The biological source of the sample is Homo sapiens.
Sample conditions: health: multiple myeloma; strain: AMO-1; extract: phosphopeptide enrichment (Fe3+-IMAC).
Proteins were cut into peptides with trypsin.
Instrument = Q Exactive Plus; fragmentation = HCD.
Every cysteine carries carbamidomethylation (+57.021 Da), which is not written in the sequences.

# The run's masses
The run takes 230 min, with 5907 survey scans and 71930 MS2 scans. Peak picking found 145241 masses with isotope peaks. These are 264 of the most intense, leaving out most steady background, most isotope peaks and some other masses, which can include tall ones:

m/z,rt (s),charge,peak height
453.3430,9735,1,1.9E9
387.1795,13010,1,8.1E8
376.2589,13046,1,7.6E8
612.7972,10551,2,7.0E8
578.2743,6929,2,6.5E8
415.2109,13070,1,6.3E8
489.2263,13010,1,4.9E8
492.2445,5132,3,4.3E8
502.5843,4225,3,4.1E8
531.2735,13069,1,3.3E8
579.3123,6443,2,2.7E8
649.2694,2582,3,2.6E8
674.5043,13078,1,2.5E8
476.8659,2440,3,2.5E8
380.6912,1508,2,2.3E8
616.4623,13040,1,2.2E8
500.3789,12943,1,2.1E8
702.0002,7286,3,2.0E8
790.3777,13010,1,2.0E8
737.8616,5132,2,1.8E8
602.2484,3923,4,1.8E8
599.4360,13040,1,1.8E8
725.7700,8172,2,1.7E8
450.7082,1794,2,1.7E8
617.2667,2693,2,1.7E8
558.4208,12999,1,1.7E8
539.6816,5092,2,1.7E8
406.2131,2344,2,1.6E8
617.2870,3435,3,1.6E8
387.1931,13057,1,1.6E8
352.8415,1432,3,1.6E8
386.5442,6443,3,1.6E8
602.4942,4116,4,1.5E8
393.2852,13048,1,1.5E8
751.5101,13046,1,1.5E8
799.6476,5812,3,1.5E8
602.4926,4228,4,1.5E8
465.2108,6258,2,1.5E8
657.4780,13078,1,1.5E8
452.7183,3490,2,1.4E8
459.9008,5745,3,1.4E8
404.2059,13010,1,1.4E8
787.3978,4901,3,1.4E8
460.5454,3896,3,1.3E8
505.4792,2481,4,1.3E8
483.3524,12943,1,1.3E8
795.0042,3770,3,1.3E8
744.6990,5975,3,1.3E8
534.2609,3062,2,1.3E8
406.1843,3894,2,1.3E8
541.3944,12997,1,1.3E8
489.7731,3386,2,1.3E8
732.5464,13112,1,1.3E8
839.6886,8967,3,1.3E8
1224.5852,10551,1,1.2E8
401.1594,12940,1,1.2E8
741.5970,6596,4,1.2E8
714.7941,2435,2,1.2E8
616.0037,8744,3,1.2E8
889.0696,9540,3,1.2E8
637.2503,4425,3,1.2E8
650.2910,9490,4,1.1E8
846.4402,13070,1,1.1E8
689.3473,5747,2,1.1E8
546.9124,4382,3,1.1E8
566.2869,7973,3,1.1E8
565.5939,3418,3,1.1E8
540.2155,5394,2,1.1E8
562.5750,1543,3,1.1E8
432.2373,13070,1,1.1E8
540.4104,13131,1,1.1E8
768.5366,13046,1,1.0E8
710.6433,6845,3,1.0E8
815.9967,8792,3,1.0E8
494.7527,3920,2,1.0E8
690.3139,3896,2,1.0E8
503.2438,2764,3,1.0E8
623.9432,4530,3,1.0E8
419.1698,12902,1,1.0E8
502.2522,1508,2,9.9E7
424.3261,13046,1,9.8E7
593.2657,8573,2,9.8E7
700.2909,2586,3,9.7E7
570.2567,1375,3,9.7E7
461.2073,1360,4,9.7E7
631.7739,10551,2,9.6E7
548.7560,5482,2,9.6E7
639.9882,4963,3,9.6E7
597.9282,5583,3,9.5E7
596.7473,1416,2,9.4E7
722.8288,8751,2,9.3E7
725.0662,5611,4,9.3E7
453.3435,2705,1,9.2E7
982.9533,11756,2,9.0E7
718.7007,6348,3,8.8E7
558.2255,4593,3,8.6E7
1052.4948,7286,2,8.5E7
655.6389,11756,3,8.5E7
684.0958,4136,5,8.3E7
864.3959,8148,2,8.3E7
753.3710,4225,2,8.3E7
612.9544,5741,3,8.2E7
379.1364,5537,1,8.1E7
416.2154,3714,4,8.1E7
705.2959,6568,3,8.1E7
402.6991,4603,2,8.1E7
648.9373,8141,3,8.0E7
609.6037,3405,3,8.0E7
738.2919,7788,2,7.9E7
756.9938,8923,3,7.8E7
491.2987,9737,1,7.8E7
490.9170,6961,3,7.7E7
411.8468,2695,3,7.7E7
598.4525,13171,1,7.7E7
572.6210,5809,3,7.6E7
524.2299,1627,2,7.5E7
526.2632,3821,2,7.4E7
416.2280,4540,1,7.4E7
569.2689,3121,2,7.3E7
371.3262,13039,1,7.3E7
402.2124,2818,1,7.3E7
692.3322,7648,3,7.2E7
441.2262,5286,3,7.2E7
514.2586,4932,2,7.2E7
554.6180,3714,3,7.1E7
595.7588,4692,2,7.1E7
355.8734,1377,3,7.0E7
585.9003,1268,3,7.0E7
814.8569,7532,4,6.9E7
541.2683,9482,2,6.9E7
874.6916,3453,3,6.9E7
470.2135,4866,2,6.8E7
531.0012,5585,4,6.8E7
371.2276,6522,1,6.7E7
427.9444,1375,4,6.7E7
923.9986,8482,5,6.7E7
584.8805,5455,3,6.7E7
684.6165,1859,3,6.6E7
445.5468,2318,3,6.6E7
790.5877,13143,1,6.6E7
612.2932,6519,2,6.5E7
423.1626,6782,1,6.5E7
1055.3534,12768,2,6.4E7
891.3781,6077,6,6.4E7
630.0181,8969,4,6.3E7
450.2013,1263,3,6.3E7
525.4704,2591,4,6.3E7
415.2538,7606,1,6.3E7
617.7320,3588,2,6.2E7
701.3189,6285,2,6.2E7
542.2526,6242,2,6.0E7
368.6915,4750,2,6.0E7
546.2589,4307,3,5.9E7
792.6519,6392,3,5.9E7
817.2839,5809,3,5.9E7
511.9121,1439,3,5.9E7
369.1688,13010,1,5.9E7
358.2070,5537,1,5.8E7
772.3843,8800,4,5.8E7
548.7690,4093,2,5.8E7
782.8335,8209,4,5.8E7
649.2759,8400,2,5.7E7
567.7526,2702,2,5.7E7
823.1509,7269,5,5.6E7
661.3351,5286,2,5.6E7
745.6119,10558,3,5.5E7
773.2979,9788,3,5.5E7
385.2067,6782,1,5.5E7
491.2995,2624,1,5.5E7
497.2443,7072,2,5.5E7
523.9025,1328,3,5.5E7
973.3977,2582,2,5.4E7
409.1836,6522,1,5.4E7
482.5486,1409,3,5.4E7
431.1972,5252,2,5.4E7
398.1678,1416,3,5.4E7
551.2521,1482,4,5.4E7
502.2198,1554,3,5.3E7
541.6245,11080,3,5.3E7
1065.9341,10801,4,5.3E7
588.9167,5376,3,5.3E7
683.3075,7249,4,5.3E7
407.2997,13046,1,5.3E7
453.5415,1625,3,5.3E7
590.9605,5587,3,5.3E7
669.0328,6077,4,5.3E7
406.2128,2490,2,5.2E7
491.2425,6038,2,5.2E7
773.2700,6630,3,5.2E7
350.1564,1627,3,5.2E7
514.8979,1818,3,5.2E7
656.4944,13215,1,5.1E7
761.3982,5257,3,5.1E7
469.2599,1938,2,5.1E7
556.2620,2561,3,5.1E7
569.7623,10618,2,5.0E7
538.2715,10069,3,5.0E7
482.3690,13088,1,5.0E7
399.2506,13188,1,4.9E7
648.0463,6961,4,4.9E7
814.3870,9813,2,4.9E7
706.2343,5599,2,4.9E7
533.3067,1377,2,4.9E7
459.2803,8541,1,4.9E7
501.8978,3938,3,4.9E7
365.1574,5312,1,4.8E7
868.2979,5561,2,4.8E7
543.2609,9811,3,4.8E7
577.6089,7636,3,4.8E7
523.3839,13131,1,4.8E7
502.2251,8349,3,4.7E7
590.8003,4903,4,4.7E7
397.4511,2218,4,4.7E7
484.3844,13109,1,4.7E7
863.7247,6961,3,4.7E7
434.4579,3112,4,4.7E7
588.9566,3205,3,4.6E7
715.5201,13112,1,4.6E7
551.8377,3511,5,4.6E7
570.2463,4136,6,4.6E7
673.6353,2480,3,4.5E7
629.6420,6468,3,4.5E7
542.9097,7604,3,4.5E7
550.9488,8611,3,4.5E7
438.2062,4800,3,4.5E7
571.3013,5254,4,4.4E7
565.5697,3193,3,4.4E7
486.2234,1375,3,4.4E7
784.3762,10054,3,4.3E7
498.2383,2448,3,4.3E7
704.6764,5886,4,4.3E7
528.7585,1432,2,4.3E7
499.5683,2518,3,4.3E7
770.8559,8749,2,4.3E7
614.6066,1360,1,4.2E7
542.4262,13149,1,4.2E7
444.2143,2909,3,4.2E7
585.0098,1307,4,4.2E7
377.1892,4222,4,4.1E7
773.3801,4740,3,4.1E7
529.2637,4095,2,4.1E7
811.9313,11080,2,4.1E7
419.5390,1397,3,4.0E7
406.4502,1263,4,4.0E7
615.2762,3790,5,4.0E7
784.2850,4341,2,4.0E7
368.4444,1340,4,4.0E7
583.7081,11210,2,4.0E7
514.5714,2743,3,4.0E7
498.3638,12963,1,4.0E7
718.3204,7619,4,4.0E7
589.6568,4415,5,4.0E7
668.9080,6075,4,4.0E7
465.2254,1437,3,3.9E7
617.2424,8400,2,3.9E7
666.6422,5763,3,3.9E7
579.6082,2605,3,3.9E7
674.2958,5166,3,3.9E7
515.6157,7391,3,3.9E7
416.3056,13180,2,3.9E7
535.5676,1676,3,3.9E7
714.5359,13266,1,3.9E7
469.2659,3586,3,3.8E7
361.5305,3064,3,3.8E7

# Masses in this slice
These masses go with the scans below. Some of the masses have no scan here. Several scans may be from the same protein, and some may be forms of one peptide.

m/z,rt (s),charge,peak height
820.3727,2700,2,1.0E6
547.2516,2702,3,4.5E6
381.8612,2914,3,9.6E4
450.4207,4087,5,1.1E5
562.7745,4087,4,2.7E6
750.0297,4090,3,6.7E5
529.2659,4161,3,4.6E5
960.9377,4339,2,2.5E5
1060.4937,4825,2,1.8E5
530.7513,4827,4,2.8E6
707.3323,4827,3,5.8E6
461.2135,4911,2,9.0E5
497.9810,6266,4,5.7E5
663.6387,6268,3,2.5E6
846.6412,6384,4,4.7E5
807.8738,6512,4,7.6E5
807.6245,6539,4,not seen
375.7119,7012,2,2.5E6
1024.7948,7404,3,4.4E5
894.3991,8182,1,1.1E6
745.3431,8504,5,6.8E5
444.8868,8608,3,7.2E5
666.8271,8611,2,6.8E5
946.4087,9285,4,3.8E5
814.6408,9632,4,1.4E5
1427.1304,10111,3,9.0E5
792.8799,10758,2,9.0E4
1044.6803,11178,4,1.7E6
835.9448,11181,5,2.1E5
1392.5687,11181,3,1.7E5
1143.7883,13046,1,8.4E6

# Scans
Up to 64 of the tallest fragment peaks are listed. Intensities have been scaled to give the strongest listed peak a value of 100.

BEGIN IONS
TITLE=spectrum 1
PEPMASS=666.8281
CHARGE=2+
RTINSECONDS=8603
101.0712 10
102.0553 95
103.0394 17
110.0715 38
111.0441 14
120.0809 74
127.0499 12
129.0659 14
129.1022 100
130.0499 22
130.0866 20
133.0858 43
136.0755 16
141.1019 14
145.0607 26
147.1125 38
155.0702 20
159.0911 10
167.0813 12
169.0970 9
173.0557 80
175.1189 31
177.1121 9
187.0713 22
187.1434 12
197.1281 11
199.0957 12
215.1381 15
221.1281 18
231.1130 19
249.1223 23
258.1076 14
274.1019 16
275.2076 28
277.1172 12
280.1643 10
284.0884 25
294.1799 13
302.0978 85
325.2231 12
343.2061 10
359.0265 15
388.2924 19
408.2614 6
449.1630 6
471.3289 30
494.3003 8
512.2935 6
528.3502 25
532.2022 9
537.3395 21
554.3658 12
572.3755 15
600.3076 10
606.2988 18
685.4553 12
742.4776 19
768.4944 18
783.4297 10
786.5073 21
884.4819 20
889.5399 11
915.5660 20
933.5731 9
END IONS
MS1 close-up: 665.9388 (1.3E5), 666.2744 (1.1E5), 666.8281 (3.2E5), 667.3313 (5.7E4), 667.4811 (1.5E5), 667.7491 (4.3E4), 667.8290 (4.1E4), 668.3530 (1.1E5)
Matches: {"DGEFTLTT[Phospho]LKK": "very likely", "DGEFTLT[Phospho]TLKK": "long shot"}
These differ only in where the modification sits.
Explained peaks (first sequence): 102.0553 imm E | 120.0809 imm F | 129.1022 y1-18 | 130.0866 y1-17 | 145.0607 a2 | 147.1125 y1 | 173.0557 b2 | 274.1019 a3 | 275.2076 y2 | 284.0884 b3-18 | 302.0978 b3 | 388.2924 y3 | 449.1630 b4 | 471.3289 y4-98 | 532.2022 b5-18 | 572.3755 y5-98 | 600.3076 y10-18^2+ | 685.4553 y6-98 | 783.4297 y6 | 786.5073 y7-98 | 884.4819 y7 | 933.5731 y8-98

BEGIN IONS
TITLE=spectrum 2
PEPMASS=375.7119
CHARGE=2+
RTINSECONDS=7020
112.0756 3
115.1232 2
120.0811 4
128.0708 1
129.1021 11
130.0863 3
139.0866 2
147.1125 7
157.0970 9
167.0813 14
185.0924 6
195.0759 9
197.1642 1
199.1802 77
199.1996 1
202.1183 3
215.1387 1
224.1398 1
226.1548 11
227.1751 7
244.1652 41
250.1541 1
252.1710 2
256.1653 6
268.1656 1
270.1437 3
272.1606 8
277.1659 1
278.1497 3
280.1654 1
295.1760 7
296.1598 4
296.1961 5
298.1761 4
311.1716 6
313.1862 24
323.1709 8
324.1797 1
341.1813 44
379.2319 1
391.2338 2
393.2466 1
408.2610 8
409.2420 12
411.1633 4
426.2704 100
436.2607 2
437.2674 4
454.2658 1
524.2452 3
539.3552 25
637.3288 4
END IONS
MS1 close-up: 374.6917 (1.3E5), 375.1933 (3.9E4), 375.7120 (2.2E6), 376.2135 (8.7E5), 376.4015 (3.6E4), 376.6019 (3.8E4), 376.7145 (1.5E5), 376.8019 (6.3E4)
Matches: {"KSSGFPK": "long shot"}
Explained peaks: 120.0811 imm F | 129.1021 y1-18 | 130.0863 y1-17 | 147.1125 y1 | 226.1548 y2-18 | 244.1652 y2 | 391.2338 y3

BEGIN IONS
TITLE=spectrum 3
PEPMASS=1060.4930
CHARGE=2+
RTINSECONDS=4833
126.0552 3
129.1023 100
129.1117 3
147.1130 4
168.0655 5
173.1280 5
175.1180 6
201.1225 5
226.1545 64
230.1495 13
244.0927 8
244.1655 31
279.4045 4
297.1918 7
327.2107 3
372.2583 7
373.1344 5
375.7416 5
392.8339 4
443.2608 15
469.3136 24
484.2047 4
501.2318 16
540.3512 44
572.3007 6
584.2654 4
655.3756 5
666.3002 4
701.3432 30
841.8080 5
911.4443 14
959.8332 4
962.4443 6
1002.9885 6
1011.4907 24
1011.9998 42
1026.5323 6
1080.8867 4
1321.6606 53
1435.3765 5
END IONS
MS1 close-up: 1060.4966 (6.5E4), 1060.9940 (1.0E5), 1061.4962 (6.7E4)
Matches: {"VTKNEEPS[Phospho]EEEIDAPKPK": "near certain"}
Explained peaks: 129.1023 y1-18 | 147.1130 y1 | 173.1280 a2 | 201.1225 b2 | 226.1545 y2-18 | 230.1495 internal TK | 244.0927 internal NE | 244.1655 y2 | 297.1918 internal APK | 372.2583 y3 | 373.1344 internal NEE | 443.2608 b4 | 469.3136 y4 | 501.2318 internal KNEE | 540.3512 y5 | 572.3007 b5 | 655.3756 y6 | 701.3432 b6 | 911.4443 y16-98^2+ | 1011.4907 p-98^2+ | 1011.9998 p-98^2+ isotope | 1026.5323 y9 | 1321.6606 y12-98

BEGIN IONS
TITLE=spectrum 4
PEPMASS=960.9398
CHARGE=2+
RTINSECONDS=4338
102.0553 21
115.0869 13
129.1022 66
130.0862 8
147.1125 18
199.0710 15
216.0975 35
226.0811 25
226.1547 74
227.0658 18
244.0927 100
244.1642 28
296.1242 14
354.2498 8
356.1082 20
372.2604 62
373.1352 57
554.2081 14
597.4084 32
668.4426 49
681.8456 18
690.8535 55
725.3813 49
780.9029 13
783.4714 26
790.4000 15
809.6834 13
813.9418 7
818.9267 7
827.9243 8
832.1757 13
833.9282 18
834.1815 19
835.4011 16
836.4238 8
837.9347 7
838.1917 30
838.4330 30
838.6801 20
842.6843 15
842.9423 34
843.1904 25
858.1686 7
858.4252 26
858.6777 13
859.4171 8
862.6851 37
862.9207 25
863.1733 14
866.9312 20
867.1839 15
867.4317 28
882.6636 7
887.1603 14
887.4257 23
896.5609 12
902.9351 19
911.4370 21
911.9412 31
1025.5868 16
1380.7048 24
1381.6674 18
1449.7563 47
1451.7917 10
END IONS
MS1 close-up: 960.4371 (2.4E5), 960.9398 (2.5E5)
Matches: {"NEEPS[Phospho]EEEIDAPKPKK selected as M+1": "near certain"}
Explained peaks: 102.0553 imm E | 129.1022 y1-18 | 130.0862 y1-17 | 147.1125 y1 | 216.0975 a2 | 226.0811 b2-18 | 227.0658 b2-17 | 244.0927 b2 | 354.2498 y3-18 | 356.1082 b3-17 | 372.2604 y3 | 373.1352 b3 | 597.4084 y5 | 668.4426 y6 | 725.3813 y13-98^2+ | 783.4714 y7 | 896.5609 y8 | 1449.7563 y13-98

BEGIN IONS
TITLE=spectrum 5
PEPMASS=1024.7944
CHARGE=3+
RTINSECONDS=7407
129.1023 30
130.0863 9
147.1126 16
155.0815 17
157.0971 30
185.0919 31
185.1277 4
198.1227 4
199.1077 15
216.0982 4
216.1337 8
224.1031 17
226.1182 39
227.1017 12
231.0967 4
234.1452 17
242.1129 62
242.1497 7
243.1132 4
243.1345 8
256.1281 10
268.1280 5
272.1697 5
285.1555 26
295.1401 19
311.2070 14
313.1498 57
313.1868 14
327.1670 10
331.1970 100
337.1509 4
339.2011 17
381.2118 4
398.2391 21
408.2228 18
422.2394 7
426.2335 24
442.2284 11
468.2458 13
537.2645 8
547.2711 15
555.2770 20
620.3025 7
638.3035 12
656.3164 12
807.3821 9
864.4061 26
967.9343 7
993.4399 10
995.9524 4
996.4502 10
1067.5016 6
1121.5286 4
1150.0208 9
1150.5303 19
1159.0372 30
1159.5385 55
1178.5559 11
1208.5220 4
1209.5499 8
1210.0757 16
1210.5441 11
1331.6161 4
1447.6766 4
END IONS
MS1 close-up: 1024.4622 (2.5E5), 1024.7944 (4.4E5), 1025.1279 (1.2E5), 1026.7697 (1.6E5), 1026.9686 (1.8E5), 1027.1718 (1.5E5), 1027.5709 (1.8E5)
Matches: {"SPGALETPSAAGSQGNTAS[Phospho]QGKEGPYSEPSK selected as M+2": "toss-up", "SPGALETPSAAGSQGNT[Phospho]ASQGKEGPYSEPSK selected as M+2": "long shot", "SPGALETPSAAGS[Phospho]QGNTASQGKEGPYSEPSK selected as M+2": "long shot", "SPGALETPSAAGSQGN[Deamidated]T[Phospho]ASQGKEGPYSEPSK selected as M+1": "long shot"}
Explained peaks (first sequence): 129.1023 y1-18 | 130.0863 y1-17 | 147.1126 y1 | 155.0815 internal PG | 157.0971 a2 | 185.0919 b2 | 185.1277 internal AL | 199.1077 internal TP | 216.0982 internal SQ | 216.1337 y2-18 | 224.1031 b3-18 | 226.1182 internal PGA | 227.1017 internal EP | 231.0967 internal ET | 234.1452 y2 | 242.1129 b3 | 242.1497 internal GAL | 243.1345 internal LE | 256.1281 internal PSA | 285.1555 a4 | 295.1401 b4-18 | 313.1498 b4 | 313.1868 y3-18 | 327.1670 internal PSAA | 331.1970 y3 | 339.2011 internal PGAL | 398.2391 a5 | 408.2228 b5-18 | 426.2335 b5 | 442.2284 y4-18 | 468.2458 internal PGALE | 537.2645 b6-18 | 547.2711 y5 | 555.2770 b6 | 638.3035 b7-18 | 656.3164 b7 | 807.3821 y7 | 864.4061 y8 | 993.4399 y9 | 995.9524 y20-98^2+ | 996.4502 y20-98^2+ isotope | 1159.0372 y24-98^2+ | 1159.5385 y24-98^2+ isotope | 1178.5559 y11 | 1209.5499 y25-98^2+

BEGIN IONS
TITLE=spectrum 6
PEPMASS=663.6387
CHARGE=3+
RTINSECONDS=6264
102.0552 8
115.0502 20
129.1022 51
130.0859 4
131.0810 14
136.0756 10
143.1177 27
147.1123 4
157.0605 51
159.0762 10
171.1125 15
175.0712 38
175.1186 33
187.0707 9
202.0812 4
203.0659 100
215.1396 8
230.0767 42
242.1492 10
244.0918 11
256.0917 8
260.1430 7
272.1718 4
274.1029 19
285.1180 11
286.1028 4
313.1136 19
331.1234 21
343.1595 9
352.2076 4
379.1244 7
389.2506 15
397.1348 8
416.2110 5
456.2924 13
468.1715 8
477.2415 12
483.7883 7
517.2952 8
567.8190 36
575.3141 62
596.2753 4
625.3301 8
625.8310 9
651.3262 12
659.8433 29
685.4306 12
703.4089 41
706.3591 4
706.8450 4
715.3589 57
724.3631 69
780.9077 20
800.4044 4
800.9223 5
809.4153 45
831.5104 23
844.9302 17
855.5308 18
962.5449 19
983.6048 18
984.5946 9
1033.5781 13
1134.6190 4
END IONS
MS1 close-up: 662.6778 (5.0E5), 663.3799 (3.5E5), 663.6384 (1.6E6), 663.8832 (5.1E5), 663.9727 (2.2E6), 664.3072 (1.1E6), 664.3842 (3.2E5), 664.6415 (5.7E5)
Matches: {"SDAGLES[Phospho]DTAMKKGETLR": "near certain"}
Explained peaks: 102.0552 imm E | 143.1177 internal GL-28 | 159.0762 internal DA-28 | 171.1125 internal GL | 175.0712 a2 | 175.1186 y1 | 187.0707 internal DA | 203.0659 b2 | 215.1396 internal TL | 242.1492 internal AGL | 244.0918 internal DAG | 256.0917 b3-18 | 260.1430 internal MK | 274.1029 b3 | 313.1136 b4-18 | 331.1234 b4 | 352.2076 y6^2+ | 389.2506 y3 | 416.2110 internal KGET | 517.2952 y9^2+ | 567.8190 y10^2+ | 575.3141 y5 | 625.3301 y11^2+ | 625.8310 y11^2+ isotope | 659.8433 y12-98^2+ | 703.4089 y6 | 724.3631 y13-98^2+ | 780.9077 y14-98^2+ | 809.4153 y15-98^2+ | 831.5104 y7 | 844.9302 y16-98^2+ | 962.5449 y8 | 1033.5781 y9 | 1134.6190 y10

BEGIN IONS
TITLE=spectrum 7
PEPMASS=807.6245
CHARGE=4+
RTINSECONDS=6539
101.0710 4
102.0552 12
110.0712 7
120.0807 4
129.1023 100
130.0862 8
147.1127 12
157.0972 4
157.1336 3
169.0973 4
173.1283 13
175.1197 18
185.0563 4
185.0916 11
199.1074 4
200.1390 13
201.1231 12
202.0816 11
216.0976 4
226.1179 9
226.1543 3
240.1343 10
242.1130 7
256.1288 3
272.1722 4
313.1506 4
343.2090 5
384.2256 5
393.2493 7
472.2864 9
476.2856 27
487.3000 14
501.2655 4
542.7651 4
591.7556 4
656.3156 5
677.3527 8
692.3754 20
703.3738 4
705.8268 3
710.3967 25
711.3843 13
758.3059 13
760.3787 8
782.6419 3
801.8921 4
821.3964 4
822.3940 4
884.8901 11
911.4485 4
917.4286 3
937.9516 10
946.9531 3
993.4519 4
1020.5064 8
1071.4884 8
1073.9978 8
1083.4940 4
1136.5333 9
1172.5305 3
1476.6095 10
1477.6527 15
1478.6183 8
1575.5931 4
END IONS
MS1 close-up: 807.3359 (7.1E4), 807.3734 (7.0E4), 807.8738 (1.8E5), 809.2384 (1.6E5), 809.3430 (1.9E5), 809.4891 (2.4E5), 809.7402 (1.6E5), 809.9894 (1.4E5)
Matches: {"SPGALETPSAAGSQGNTAS[Phospho]QGKEGPYSEPSKR selected as M+1": "likely", "SPGALETPSAAGSQGNT[Phospho]ASQGKEGPYSEPSKR selected as M+1": "long shot", "SPGALETPSAAGS[Phospho]QGNTASQGKEGPYSEPSKR selected as M+1": "long shot"}
These differ only in where the modification sits.
Explained peaks (first sequence): 101.0710 imm Q | 102.0552 imm E | 157.0972 a2 | 175.1197 y1 | 185.0916 b2 | 242.1130 b3 | 313.1506 b4 | 487.3000 y4 | 656.3156 b7 | 703.3738 y6 | 801.8921 y15-98^2+ | 822.3940 b9-18 | 911.4485 b10 | 937.9516 y18-98^2+ | 1020.5064 y9 | 1073.9978 y21-98^2+ | 1083.4940 b24-98^2+

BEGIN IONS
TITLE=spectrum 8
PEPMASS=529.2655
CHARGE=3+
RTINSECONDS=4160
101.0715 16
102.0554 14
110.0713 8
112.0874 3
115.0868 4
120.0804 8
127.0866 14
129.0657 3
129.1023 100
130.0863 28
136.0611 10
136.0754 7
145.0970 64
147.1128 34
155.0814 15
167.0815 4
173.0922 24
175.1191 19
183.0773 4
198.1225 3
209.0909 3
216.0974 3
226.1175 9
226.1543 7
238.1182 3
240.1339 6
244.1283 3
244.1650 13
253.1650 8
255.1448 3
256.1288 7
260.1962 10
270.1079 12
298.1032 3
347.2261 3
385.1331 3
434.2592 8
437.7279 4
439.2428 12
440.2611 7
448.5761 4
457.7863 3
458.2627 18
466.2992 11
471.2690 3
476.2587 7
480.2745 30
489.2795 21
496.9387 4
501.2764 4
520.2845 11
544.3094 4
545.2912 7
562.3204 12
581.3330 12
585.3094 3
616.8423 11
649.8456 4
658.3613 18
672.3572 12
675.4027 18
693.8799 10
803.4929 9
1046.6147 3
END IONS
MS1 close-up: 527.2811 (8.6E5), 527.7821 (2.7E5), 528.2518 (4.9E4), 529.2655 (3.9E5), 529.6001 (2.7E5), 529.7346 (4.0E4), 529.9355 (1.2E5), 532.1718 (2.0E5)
Matches: {"TAT[Phospho]ADDKKLQSSLK": "near certain"}
Explained peaks: 101.0715 imm Q | 129.1023 y1-18 | 130.0863 y1-17 | 145.0970 a2 | 147.1128 y1 | 155.0814 b2-18 | 173.0922 b2 | 216.0974 internal QS | 244.1283 internal DK | 256.1288 b3-98 | 260.1962 y2 | 347.2261 y3 | 434.2592 y4 | 457.7863 y8-17^2+ | 466.2992 y8^2+ | 544.3094 y5-18 | 545.2912 y5-17 | 562.3204 y5 | 581.3330 y10^2+ | 616.8423 y11^2+ | 658.3613 y12-98^2+ | 675.4027 y6 | 693.8799 y13-98^2+ | 803.4929 y7 | 1046.6147 y9

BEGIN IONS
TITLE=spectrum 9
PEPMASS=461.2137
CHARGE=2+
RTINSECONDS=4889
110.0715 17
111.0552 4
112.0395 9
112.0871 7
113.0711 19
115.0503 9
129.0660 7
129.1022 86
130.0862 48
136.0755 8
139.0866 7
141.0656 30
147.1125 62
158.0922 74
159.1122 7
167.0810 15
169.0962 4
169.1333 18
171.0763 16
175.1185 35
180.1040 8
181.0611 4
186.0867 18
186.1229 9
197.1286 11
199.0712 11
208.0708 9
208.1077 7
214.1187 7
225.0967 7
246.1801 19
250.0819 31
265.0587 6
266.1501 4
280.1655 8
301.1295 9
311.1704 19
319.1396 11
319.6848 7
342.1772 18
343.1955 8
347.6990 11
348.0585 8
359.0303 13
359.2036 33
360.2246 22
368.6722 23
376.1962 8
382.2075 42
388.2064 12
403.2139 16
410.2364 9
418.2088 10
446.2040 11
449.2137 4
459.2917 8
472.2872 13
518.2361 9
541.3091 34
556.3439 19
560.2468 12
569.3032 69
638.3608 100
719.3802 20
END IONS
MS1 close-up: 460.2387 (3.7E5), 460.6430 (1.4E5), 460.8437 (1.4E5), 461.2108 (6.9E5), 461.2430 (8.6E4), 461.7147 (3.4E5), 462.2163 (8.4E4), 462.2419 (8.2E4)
Matches: {"NAPS[Phospho]LPSR": "near certain"}
Explained peaks: 112.0871 imm R-17 | 158.0922 a2 | 175.1185 y1 | 186.0867 b2 | 319.6848 y6-98^2+ | 342.1772 y3-17 | 359.2036 y3 | 368.6722 y6^2+ | 472.2872 y4 | 541.3091 y5-98 | 638.3608 y6-98

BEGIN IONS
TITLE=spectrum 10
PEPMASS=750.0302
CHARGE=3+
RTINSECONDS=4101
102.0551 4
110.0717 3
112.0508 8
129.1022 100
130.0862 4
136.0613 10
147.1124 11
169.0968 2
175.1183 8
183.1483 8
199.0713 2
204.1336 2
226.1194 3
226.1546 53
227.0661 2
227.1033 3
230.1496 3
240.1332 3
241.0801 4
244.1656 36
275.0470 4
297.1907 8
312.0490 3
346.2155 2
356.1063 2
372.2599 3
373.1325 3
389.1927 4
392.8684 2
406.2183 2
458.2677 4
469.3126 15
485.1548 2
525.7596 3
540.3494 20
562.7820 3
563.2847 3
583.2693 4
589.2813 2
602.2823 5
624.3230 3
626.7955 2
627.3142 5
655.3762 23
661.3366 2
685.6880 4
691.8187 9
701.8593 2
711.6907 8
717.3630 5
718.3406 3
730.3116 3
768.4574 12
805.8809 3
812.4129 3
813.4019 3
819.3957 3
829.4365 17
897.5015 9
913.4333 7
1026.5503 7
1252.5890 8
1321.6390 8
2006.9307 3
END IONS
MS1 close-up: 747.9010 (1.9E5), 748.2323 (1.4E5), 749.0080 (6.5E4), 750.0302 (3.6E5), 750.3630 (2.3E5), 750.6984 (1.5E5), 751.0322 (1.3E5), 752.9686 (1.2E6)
Compared with scan 3, this peptide measures about 128.10 Da heavier. Recurring here: that scan's y1, y2, y3, y4, y5, y6 and y9. Moved by the same mass: scan 3's b6 to 829.4365 (b7 here).
Matches: {"KVTKNEEPS[Phospho]EEEIDAPKPK": "near certain"}
Explained peaks: 102.0551 imm E | 129.1022 y1-18 | 130.0862 y1-17 | 147.1124 y1 | 226.1546 y2-18 | 244.1656 y2 | 297.1907 internal APK | 372.2599 y3 | 373.1325 internal NEE | 406.2183 b7-18^2+ | 469.3126 y4 | 540.3494 y5 | 562.7820 b10-98^2+ | 563.2847 b10-98^2+ isotope | 655.3762 y6 | 661.3366 y12-98^2+ | 691.8187 b12-98^2+ | 717.3630 p-98^3+ | 768.4574 y7 | 805.8809 b14-98^2+ | 812.4129 b7-17 | 829.4365 b7 | 897.5015 y8 | 1026.5503 y9

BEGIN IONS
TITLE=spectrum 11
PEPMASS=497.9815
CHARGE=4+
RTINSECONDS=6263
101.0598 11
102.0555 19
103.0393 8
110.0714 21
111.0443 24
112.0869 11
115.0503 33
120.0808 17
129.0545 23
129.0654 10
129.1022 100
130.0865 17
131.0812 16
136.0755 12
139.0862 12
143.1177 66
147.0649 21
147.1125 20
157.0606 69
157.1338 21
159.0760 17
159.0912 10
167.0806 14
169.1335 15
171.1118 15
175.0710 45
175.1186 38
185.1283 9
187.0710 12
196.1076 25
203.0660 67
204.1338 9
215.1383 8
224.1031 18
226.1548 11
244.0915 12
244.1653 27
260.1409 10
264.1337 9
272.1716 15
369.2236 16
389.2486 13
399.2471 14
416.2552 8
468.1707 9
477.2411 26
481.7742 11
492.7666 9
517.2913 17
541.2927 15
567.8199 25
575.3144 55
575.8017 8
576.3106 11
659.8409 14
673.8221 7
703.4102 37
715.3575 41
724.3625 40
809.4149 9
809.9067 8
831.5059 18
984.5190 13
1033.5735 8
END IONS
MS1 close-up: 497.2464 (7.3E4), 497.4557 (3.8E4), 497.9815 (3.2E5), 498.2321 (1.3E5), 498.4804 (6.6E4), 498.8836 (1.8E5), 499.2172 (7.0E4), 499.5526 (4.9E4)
The same neutral mass as scan 6, at another charge and at about the same time. The peaks in common include that scan's y1, y3, y5, y6, y7, y9, y9^2+ and y10^2+.
Matches: {"SDAGLES[Phospho]DTAMKKGETLR": "near certain"}
Explained peaks: 102.0555 imm E | 112.0869 imm R-17 | 175.0710 a2 | 175.1186 y1 | 203.0660 b2 | 244.0915 internal DAG | 389.2486 y3 | 416.2552 y7^2+ | 481.7742 y8^2+ | 517.2913 y9^2+ | 567.8199 y10^2+ | 575.3144 y5 | 659.8409 y12-98^2+ | 703.4102 y6 | 724.3625 y13-98^2+ | 809.4149 y15-98^2+ | 831.5059 y7 | 1033.5735 y9

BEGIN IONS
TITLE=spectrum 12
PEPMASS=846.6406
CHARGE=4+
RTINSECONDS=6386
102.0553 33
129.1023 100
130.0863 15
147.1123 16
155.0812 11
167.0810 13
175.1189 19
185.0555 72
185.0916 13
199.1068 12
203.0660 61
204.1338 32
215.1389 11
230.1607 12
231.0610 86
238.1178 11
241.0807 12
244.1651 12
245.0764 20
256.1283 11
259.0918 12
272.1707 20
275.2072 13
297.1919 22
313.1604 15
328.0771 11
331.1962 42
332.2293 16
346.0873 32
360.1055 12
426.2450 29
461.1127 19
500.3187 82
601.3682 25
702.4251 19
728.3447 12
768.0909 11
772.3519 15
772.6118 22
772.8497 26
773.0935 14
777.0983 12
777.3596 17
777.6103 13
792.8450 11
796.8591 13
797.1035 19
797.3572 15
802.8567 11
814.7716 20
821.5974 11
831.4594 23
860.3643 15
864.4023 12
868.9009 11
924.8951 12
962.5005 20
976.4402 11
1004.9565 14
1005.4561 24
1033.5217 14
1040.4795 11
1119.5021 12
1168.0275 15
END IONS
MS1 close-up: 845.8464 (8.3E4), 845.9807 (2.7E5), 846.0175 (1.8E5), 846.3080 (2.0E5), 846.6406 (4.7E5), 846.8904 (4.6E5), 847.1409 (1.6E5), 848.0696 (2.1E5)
Matches: {"GQKS[Phospho]PGALETPSAAGSQGNTASQGKEGPYSEPSK": "likely", "GQKSPGALET[Phospho]PSAAGSQGNTASQGKEGPYSEPSK": "long shot"}
These differ only in where the modification sits.
Explained peaks (first sequence): 102.0553 imm E | 129.1023 y1-18 | 130.0863 y1-17 | 147.1123 y1 | 331.1962 y3 | 864.4023 y8 | 868.9009 y17^2+ | 976.4402 y19^2+ | 1004.9565 y20^2+ | 1005.4561 y20^2+ isotope | 1040.4795 y21^2+ | 1119.5021 y23^2+ | 1168.0275 y24^2+

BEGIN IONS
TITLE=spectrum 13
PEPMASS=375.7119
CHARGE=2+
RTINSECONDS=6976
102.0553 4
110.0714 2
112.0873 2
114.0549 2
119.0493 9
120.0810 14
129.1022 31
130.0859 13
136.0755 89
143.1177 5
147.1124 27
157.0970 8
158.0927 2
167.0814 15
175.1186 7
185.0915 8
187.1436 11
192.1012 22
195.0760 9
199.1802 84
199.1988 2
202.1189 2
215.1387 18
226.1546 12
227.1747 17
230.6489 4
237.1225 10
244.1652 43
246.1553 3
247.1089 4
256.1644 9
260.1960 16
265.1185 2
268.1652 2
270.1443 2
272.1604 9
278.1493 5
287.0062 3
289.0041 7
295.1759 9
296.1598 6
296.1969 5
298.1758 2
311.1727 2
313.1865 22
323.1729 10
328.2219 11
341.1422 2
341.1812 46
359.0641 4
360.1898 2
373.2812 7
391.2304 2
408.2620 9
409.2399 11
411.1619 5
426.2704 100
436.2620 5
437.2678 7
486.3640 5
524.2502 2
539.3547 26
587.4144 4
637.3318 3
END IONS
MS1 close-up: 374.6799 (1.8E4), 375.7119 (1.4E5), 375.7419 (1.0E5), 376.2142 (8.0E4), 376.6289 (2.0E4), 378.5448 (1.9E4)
Matches: {"KSSGFPK": "long shot"}
Explained peaks: 120.0810 imm F | 129.1022 y1-18 | 130.0859 y1-17 | 147.1124 y1 | 226.1546 y2-18 | 244.1652 y2 | 360.1898 b4 | 391.2304 y3

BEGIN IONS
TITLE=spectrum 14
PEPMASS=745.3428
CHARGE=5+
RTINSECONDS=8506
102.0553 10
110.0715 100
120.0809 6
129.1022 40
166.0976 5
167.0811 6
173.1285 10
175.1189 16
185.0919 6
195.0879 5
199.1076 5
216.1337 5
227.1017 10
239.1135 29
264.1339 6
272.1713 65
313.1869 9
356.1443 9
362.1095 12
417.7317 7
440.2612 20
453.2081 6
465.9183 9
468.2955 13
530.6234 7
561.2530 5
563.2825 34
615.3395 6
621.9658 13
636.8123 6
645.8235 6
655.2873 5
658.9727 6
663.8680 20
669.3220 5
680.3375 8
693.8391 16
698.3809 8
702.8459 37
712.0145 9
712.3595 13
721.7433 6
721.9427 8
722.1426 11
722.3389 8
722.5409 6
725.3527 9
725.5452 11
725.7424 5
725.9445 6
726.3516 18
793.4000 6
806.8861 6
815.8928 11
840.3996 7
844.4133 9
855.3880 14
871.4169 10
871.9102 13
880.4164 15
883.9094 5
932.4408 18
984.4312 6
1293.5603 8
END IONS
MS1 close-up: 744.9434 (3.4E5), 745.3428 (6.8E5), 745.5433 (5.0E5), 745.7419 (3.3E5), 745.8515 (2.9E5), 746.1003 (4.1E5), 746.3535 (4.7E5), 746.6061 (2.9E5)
Matches: {"HTVDVQLPREDNPEEPSKEITSHEEGGGDVS[Phospho]PR selected as M+2": "near certain"}
Explained peaks: 102.0553 imm E | 110.0715 imm H | 167.0811 internal PS-18 | 175.1189 y1 | 185.0919 internal PS | 199.1076 internal PE-28 | 216.1337 internal SK | 227.1017 internal PE | 239.1135 b2 | 272.1713 y2 | 313.1869 internal PSK | 356.1443 internal PEE | 440.2612 y4-98 | 453.2081 b4 | 561.2530 y11-98^2+ | 645.8235 b11^2+ | 655.2873 y13-98^2+ | 680.3375 b6 | 693.8391 b12-18^2+ | 702.8459 b12^2+ | 726.3516 y8-98 | 806.8861 b14-18^2+ | 815.8928 b14^2+ | 840.3996 y16-98^2+ | 855.3880 y9-98 | 871.4169 b15-18^2+ | 880.4164 b15^2+ | 883.9094 y17-98^2+ | 932.4408 y18-98^2+ | 984.4312 y10-98

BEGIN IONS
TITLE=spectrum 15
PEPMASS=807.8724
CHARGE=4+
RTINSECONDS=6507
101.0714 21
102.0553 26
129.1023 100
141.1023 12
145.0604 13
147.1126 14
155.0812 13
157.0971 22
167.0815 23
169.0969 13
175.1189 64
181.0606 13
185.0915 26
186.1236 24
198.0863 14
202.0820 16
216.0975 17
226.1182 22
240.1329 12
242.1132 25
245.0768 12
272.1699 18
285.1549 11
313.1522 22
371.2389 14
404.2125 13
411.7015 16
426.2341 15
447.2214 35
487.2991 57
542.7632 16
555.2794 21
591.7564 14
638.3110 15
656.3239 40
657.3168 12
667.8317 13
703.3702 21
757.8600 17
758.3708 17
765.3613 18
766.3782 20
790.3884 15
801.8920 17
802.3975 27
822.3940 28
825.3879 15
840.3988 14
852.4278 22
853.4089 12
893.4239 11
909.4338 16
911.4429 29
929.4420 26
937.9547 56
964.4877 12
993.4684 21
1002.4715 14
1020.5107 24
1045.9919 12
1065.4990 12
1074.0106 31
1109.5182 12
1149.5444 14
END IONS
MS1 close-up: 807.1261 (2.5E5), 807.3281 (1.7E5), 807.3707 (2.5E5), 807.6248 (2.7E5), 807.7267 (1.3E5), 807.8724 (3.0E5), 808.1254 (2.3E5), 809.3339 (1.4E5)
Matches: {"SPGALETPSAAGSQGNTAS[Phospho]QGKEGPYSEPSKR selected as M+2": "very likely"}
Explained peaks: 101.0714 imm Q | 102.0553 imm E | 145.0604 internal GS | 155.0812 internal PG | 157.0971 a2 | 167.0815 b2-18 | 175.1189 y1 | 185.0915 b2 | 186.1236 internal GK | 198.0863 internal SQ-18 | 216.0975 internal SQ | 226.1182 internal PGA | 242.1132 b3 | 285.1549 a4 | 313.1522 b4 | 426.2341 b5 | 487.2991 y4 | 555.2794 b6 | 638.3110 b7-18 | 656.3239 b7 | 667.8317 y12^2+ | 703.3702 y6 | 766.3782 y14-98^2+ | 801.8920 y15-98^2+ | 802.3975 y15-98^2+ isotope | 822.3940 b9-18 | 840.3988 b9 | 852.4278 y16-98^2+ | 893.4239 b10-18 | 909.4338 y17-98^2+ | 911.4429 b10 | 937.9547 y18-98^2+ | 964.4877 b11-18 | 1020.5107 y9 | 1074.0106 y21-98^2+ | 1109.5182 y22-98^2+ | 1149.5444 y10

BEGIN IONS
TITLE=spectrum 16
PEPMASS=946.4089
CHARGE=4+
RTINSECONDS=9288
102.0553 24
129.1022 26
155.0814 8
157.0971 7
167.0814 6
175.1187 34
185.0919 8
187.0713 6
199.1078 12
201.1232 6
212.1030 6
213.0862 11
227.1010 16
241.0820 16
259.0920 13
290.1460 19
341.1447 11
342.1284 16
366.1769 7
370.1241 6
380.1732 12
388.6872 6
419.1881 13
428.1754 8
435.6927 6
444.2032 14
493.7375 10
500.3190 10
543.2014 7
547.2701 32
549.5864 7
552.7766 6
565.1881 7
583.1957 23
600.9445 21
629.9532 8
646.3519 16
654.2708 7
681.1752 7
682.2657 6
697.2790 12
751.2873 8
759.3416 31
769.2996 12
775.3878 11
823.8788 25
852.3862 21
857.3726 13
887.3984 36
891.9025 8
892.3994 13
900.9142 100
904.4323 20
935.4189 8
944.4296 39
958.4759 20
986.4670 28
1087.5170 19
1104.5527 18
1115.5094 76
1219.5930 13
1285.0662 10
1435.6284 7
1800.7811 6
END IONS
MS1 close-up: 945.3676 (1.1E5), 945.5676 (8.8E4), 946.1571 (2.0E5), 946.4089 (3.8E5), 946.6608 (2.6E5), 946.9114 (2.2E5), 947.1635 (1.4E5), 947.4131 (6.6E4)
Matches: {"FRENPDQVEPEDGS[Phospho]DVSPGPNSEDSIEEVKEDR selected as M+1": "likely", "FRENPDQVEPEDGSDVS[Phospho]PGPNSEDSIEEVKEDR selected as M+1": "long shot"}
These differ only in where the modification sits.
Explained peaks (first sequence): 102.0553 imm E | 155.0814 internal PG | 157.0971 internal SP-28 | 167.0814 internal SP-18 | 175.1187 y1 | 185.0919 internal SP | 199.1078 internal EP-28 | 201.1232 internal SI | 212.1030 internal NP | 213.0862 internal PD | 227.1010 internal EP | 241.0820 internal EE-18 | 259.0920 internal EE | 290.1460 y2 | 341.1447 internal ENP | 342.1284 internal PED | 366.1769 internal PGPN | 380.1732 b6^2+ | 419.1881 y3 | 428.1754 internal PNSE | 435.6927 b7-17^2+ | 444.2032 b7^2+ | 493.7375 b8^2+ | 543.2014 internal PNSED | 549.5864 y14^3+ | 552.7766 y9^2+ | 600.9445 y16^3+ | 629.9532 y17^3+ | 646.3519 y5 | 681.1752 internal PEDGS[Phospho]D | 759.3416 b6 | 775.3878 y6 | 823.8788 y14^2+ | 852.3862 y15^2+ | 887.3984 b7 | 891.9025 y16-18^2+ | 892.3994 y16-17^2+ | 900.9142 y16^2+ | 904.4323 y7 | 935.4189 y17-18^2+ | 944.4296 y17^2+ | 958.4759 a8 | 986.4670 b8 | 1087.5170 y9-17 | 1104.5527 y9 | 1115.5094 b9 | 1285.0662 y24-98^2+

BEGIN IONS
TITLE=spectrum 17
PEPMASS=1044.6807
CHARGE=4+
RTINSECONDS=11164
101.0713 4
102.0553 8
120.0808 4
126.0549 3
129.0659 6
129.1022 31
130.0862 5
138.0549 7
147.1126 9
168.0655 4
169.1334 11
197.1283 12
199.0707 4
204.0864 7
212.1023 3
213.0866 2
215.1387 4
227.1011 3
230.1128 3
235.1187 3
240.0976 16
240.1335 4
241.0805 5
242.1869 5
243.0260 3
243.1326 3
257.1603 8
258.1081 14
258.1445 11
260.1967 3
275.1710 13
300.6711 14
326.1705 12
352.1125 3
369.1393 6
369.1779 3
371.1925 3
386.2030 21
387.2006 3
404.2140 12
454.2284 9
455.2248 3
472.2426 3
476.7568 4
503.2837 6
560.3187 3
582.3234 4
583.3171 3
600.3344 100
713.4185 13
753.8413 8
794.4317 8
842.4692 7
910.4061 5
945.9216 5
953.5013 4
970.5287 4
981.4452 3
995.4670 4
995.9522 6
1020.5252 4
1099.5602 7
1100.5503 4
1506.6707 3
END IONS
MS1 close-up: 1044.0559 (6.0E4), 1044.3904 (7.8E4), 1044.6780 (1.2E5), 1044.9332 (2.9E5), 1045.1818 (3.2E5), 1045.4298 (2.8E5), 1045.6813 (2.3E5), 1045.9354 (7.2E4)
Matches: {"LKNGFPHPEPDCNPSEAAS[Phospho]EES[Phospho]NS[Phospho]EIEQEIPVEQK": "very likely"}
Explained peaks: 101.0713 imm Q | 102.0553 imm E | 120.0808 imm F | 129.1022 y1-18 | 130.0862 y1-17 | 147.1126 y1 | 169.1334 internal PV-28 | 197.1283 internal PV | 212.1023 internal NP | 213.0866 internal PD | 215.1387 internal EI-28 | 227.1011 internal PE | 230.1128 internal EQ-28 | 235.1187 internal PH | 240.0976 internal EQ-18 | 242.1869 b2 | 243.1326 internal EI | 257.1603 y2-18 | 258.1081 internal EQ | 258.1445 y2-17 | 275.1710 y2 | 300.6711 y5^2+ | 326.1705 internal PVE | 371.1925 internal IEQ | 386.2030 y3-18 | 404.2140 y3 | 454.2284 internal PVEQ | 476.7568 y8-18^2+ | 503.2837 y4 | 560.3187 b5 | 582.3234 y5-18 | 600.3344 y5 | 713.4185 y6 | 753.8413 b13^2+ | 794.4317 b7 | 842.4692 y7 | 910.4061 b16^2+ | 945.9216 b17^2+ | 953.5013 y8-17 | 970.5287 y8 | 981.4452 b18^2+ | 1020.5252 b9 | 1099.5602 y9 | 1100.5503 b10-17 | 1506.6707 b13

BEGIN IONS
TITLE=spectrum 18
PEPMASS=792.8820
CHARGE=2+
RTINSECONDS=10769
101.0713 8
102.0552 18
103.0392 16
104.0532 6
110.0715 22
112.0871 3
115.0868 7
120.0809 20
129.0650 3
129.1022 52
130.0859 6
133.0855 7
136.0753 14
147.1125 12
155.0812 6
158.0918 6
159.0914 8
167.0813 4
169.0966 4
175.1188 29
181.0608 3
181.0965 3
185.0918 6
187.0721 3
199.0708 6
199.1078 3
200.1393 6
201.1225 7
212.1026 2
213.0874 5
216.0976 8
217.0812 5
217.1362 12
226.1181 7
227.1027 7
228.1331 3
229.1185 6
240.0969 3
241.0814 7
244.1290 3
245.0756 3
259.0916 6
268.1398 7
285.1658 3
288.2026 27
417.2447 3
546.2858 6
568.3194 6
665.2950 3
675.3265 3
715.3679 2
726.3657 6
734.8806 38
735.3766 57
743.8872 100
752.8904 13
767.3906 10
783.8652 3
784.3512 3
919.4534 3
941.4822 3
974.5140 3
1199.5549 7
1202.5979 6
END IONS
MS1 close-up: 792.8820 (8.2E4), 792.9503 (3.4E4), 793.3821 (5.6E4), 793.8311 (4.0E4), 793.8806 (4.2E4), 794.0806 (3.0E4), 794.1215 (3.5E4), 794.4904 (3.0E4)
Matches: {"QRTLS[Phospho]MIEEEIR": "toss-up", "QRT[Phospho]LSMIEEEIR": "long shot"}
These differ only in where the modification sits.
Explained peaks (first sequence): 101.0713 a1 | 102.0552 imm E | 104.0532 imm M | 112.0871 imm R-17 | 158.0918 y1-17 | 175.1188 y1 | 268.1398 b2-17 | 285.1658 b2 | 288.2026 y2 | 417.2447 y3 | 546.2858 y4 | 568.3194 b5-98 | 675.3265 y5 | 743.8872 p-98^2+ | 783.8652 p-18^2+ | 919.4534 y7 | 941.4822 b8-98 | 1202.5979 y10-98

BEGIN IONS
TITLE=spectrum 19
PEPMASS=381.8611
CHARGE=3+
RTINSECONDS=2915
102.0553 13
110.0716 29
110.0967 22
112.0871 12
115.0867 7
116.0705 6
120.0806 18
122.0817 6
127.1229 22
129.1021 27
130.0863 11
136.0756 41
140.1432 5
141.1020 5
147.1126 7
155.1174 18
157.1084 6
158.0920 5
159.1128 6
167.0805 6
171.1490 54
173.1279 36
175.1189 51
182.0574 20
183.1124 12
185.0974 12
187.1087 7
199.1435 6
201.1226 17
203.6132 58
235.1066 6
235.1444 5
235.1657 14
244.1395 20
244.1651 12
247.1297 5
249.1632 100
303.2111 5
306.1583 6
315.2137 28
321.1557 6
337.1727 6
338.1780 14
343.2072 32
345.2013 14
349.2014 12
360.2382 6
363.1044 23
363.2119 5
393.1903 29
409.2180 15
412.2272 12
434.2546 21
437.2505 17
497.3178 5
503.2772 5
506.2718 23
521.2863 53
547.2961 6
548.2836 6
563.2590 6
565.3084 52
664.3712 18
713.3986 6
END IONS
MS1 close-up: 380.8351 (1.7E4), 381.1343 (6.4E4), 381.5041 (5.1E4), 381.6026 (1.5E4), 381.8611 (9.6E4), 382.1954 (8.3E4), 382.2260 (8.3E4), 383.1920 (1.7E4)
Matches: {"RSVS[Phospho]LSMRK": "near certain"}
Explained peaks: 112.0871 imm R-17 | 129.1021 y1-18 | 130.0863 y1-17 | 147.1126 y1 | 244.1395 b2 | 303.2111 y2 | 315.2137 a3 | 343.2072 b3 | 349.2014 p-98^3+ | 412.2272 b4-98 | 434.2546 y3 | 503.2772 y4-18 | 521.2863 y4

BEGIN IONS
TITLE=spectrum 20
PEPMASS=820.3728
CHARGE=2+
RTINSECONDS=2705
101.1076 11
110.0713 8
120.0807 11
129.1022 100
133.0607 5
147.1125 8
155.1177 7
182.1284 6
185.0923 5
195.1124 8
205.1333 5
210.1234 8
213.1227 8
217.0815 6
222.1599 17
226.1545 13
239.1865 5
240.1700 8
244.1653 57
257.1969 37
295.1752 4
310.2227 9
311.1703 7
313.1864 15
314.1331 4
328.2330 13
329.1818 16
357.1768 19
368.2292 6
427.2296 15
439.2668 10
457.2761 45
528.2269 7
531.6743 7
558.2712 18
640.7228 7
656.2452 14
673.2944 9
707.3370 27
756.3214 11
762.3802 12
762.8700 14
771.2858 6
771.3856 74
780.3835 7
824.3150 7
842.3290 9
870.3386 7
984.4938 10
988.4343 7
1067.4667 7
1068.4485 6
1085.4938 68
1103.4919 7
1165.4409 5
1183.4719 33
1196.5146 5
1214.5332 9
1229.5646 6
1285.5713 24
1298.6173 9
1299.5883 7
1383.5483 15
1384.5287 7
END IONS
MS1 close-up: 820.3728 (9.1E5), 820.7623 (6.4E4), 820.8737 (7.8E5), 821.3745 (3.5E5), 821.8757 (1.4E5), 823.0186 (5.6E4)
Matches: {"KKAEPSEVDMNS[Phospho]PK": "near certain"}
Explained peaks: 101.1076 a1 | 129.1022 y1-18 | 147.1125 y1 | 185.0923 internal PS | 217.0815 internal SE | 226.1545 y2-18 | 239.1865 b2-18 | 240.1700 b2-17 | 244.1653 y2 | 257.1969 b2 | 310.2227 b3-18 | 311.1703 internal KAE-18 | 313.1864 y3-98 | 314.1331 internal EPS | 328.2330 b3 | 329.1818 internal KAE | 427.2296 y4-98 | 439.2668 b4-18 | 457.2761 b4 | 528.2269 internal PSEVD | 558.2712 b10^2+ | 656.2452 y5 | 673.2944 y6-98 | 707.3370 y13-98^2+ | 756.3214 y13^2+ | 771.3856 p-98^2+ | 870.3386 y7 | 984.4938 b9 | 988.4343 y9-98 | 1085.4938 y10-98 | 1183.4719 y10 | 1214.5332 y11-98 | 1285.5713 y12-98 | 1383.5483 y12

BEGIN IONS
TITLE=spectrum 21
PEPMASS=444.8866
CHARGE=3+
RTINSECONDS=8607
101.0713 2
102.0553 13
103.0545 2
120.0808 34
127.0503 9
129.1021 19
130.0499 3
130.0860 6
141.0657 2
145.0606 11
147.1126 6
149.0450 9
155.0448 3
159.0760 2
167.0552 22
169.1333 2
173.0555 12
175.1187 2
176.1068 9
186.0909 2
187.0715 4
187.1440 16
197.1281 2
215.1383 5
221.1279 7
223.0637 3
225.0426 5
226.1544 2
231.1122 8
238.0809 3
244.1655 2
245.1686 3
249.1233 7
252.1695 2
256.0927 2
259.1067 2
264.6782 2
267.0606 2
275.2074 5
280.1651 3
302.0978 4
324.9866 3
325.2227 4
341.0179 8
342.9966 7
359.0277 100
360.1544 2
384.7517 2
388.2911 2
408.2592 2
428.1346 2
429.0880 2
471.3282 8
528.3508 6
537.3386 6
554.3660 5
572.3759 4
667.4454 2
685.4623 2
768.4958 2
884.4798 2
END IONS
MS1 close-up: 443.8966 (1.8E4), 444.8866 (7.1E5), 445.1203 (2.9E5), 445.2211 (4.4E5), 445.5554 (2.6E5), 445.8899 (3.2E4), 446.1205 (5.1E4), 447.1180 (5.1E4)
Same neutral mass as scan 1, at another charge and at about the same time. The peaks in common include that scan's b2, b3, y1, y2, y3 and y7.
Matches: {"DGEFTLTT[Phospho]LKK": "likely", "DGEFTLT[Phospho]TLKK": "long shot"}
These differ only in where the modification sits.
Explained peaks (first sequence): 102.0553 imm E | 120.0808 imm F | 129.1021 y1-18 | 130.0860 y1-17 | 145.0606 a2 | 147.1126 y1 | 155.0448 b2-18 | 173.0555 b2 | 275.2074 y2 | 302.0978 b3 | 388.2911 y3 | 471.3282 y4-98 | 572.3759 y5-98 | 685.4623 y6-98 | 884.4798 y7

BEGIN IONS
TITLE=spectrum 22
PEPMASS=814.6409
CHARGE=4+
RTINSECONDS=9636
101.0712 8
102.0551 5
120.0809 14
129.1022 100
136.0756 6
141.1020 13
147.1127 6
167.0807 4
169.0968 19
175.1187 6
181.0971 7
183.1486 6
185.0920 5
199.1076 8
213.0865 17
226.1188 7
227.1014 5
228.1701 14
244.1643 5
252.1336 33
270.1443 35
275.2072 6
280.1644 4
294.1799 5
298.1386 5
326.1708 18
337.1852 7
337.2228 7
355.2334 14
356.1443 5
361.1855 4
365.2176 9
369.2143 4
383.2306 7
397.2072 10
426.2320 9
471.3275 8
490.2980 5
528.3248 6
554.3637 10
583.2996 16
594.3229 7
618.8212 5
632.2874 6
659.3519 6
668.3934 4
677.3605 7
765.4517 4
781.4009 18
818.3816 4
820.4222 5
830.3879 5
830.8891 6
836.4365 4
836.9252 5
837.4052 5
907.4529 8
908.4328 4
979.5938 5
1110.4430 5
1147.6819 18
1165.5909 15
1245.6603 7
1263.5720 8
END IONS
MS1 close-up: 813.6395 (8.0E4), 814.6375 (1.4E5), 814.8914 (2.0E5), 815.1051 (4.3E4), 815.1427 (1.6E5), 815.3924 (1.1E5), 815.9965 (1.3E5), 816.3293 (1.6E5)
Matches: {"VKPPPS[Phospho]PTTEGPSLQPDLAPEEAAGT[Phospho]QRPK": "toss-up", "VKPPPSPTTEGPS[Phospho]LQPDLAPEEAAGT[Phospho]QRPK": "long shot", "VKPPPSPT[Phospho]TEGPSLQPDLAPEEAAGT[Phospho]QRPK": "long shot", "VKPPPSPTT[Phospho]EGPSLQPDLAPEEAAGT[Phospho]QRPK": "long shot"}
These differ only in where the modification sits.
Explained peaks (first sequence): 101.0712 imm Q | 102.0551 imm E | 129.1022 y1-18 | 147.1127 y1 | 228.1701 b2 | 244.1643 y2 | 528.3248 y4 | 583.2996 y11-98^2+ | 618.8212 y12-98^2+ | 632.2874 y11^2+ | 781.4009 y15-98^2+ | 830.3879 y15^2+ | 830.8891 y15^2+ isotope | 908.4328 y8 | 1165.5909 y11-98 | 1263.5720 y11

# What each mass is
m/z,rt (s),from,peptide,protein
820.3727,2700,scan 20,KKAEPSEVDMNS[Phospho]PK,DDX21
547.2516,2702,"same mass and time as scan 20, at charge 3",KKAEPSEVDMNS[Phospho]PK,DDX21
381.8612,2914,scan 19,RSVS[Phospho]LSMRK,BNIP3L
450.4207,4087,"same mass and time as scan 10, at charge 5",KVTKNEEPS[Phospho]EEEIDAPKPK,DDX21
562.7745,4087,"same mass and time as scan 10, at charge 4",KVTKNEEPS[Phospho]EEEIDAPKPK,DDX21
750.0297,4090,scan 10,KVTKNEEPS[Phospho]EEEIDAPKPK,DDX21
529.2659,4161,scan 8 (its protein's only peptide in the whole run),TAT[Phospho]ADDKKLQSSLK,BTF3L4 (rests on one peptide)
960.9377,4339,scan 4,NEEPS[Phospho]EEEIDAPKPKK selected as M+1,DDX21
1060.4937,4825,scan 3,VTKNEEPS[Phospho]EEEIDAPKPK,DDX21
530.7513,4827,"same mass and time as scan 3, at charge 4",VTKNEEPS[Phospho]EEEIDAPKPK,DDX21
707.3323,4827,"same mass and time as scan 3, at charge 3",VTKNEEPS[Phospho]EEEIDAPKPK,DDX21
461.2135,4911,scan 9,NAPS[Phospho]LPSR,PALM2AKAP2
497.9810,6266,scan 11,SDAGLES[Phospho]DTAMKKGETLR,DDX21
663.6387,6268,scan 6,SDAGLES[Phospho]DTAMKKGETLR,DDX21
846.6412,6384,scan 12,GQKS[Phospho]PGALETPSAAGSQGNTASQGKEGPYSEPSK (site uncertain),PALM2AKAP2
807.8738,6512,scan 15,SPGALETPSAAGSQGNTAS[Phospho]QGKEGPYSEPSKR selected as M+2,PALM2AKAP2
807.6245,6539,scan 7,SPGALETPSAAGSQGNTAS[Phospho]QGKEGPYSEPSKR selected as M+1 (site uncertain),PALM2AKAP2
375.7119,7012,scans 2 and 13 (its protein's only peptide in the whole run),KSSGFPK (only a guess),"ALOX5, if the peptide is right (rests on one peptide)"
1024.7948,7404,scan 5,SPGALETPSAAGSQGNTAS[Phospho]QGKEGPYSEPSK selected as M+2 (modification uncertain),PALM2AKAP2
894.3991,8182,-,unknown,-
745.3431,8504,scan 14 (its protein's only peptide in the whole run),HTVDVQLPREDNPEEPSKEITSHEEGGGDVS[Phospho]PR selected as M+2,LCOR (rests on one peptide)
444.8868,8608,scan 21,DGEFTLTT[Phospho]LKK (site uncertain),PALM2AKAP2
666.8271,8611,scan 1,DGEFTLTT[Phospho]LKK (site uncertain),PALM2AKAP2
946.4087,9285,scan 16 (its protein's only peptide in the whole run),FRENPDQVEPEDGS[Phospho]DVSPGPNSEDSIEEVKEDR selected as M+1 (site uncertain),LCOR (rests on one peptide)
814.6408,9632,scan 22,VKPPPS[Phospho]PTTEGPSLQPDLAPEEAAGT[Phospho]QRPK (site uncertain),PALM2AKAP2
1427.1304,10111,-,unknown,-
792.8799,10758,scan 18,QRTLS[Phospho]MIEEEIR (site uncertain),PALM2AKAP2
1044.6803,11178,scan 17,LKNGFPHPEPDCNPSEAAS[Phospho]EES[Phospho]NS[Phospho]EIEQEIPVEQK,DDX21
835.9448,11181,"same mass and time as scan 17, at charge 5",LKNGFPHPEPDCNPSEAAS[Phospho]EES[Phospho]NS[Phospho]EIEQEIPVEQK,DDX21
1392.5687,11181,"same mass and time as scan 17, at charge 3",LKNGFPHPEPDCNPSEAAS[Phospho]EES[Phospho]NS[Phospho]EIEQEIPVEQK,DDX21
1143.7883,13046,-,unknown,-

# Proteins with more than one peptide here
- Scans 1, 5, 7, 9, 12, 15, 18, 21 and 22: 7 peptides of PALM2-AKAP2 fusion protein (PALM2AKAP2, Q9Y2D5). These scans cover residues 396-406, 621-655, 947-958, 984-991 and 1004-1033 of its 1103 residues.
- Scans 3, 4, 6, 10, 11, 17 and 20: 6 peptides of Nucleolar RNA helicase 2 (DDX21, Q9NR30). These scans cover residues 7-24, 60-73, 113-132 and 150-184 of its 783 residues.
- Scans 14 and 16: 2 peptides of Isoform 3 of Ligand-dependent corepressor (LCOR, Q96JN0-3). These scans cover residues 553-585 and 1261-1293 of its 1557 residues.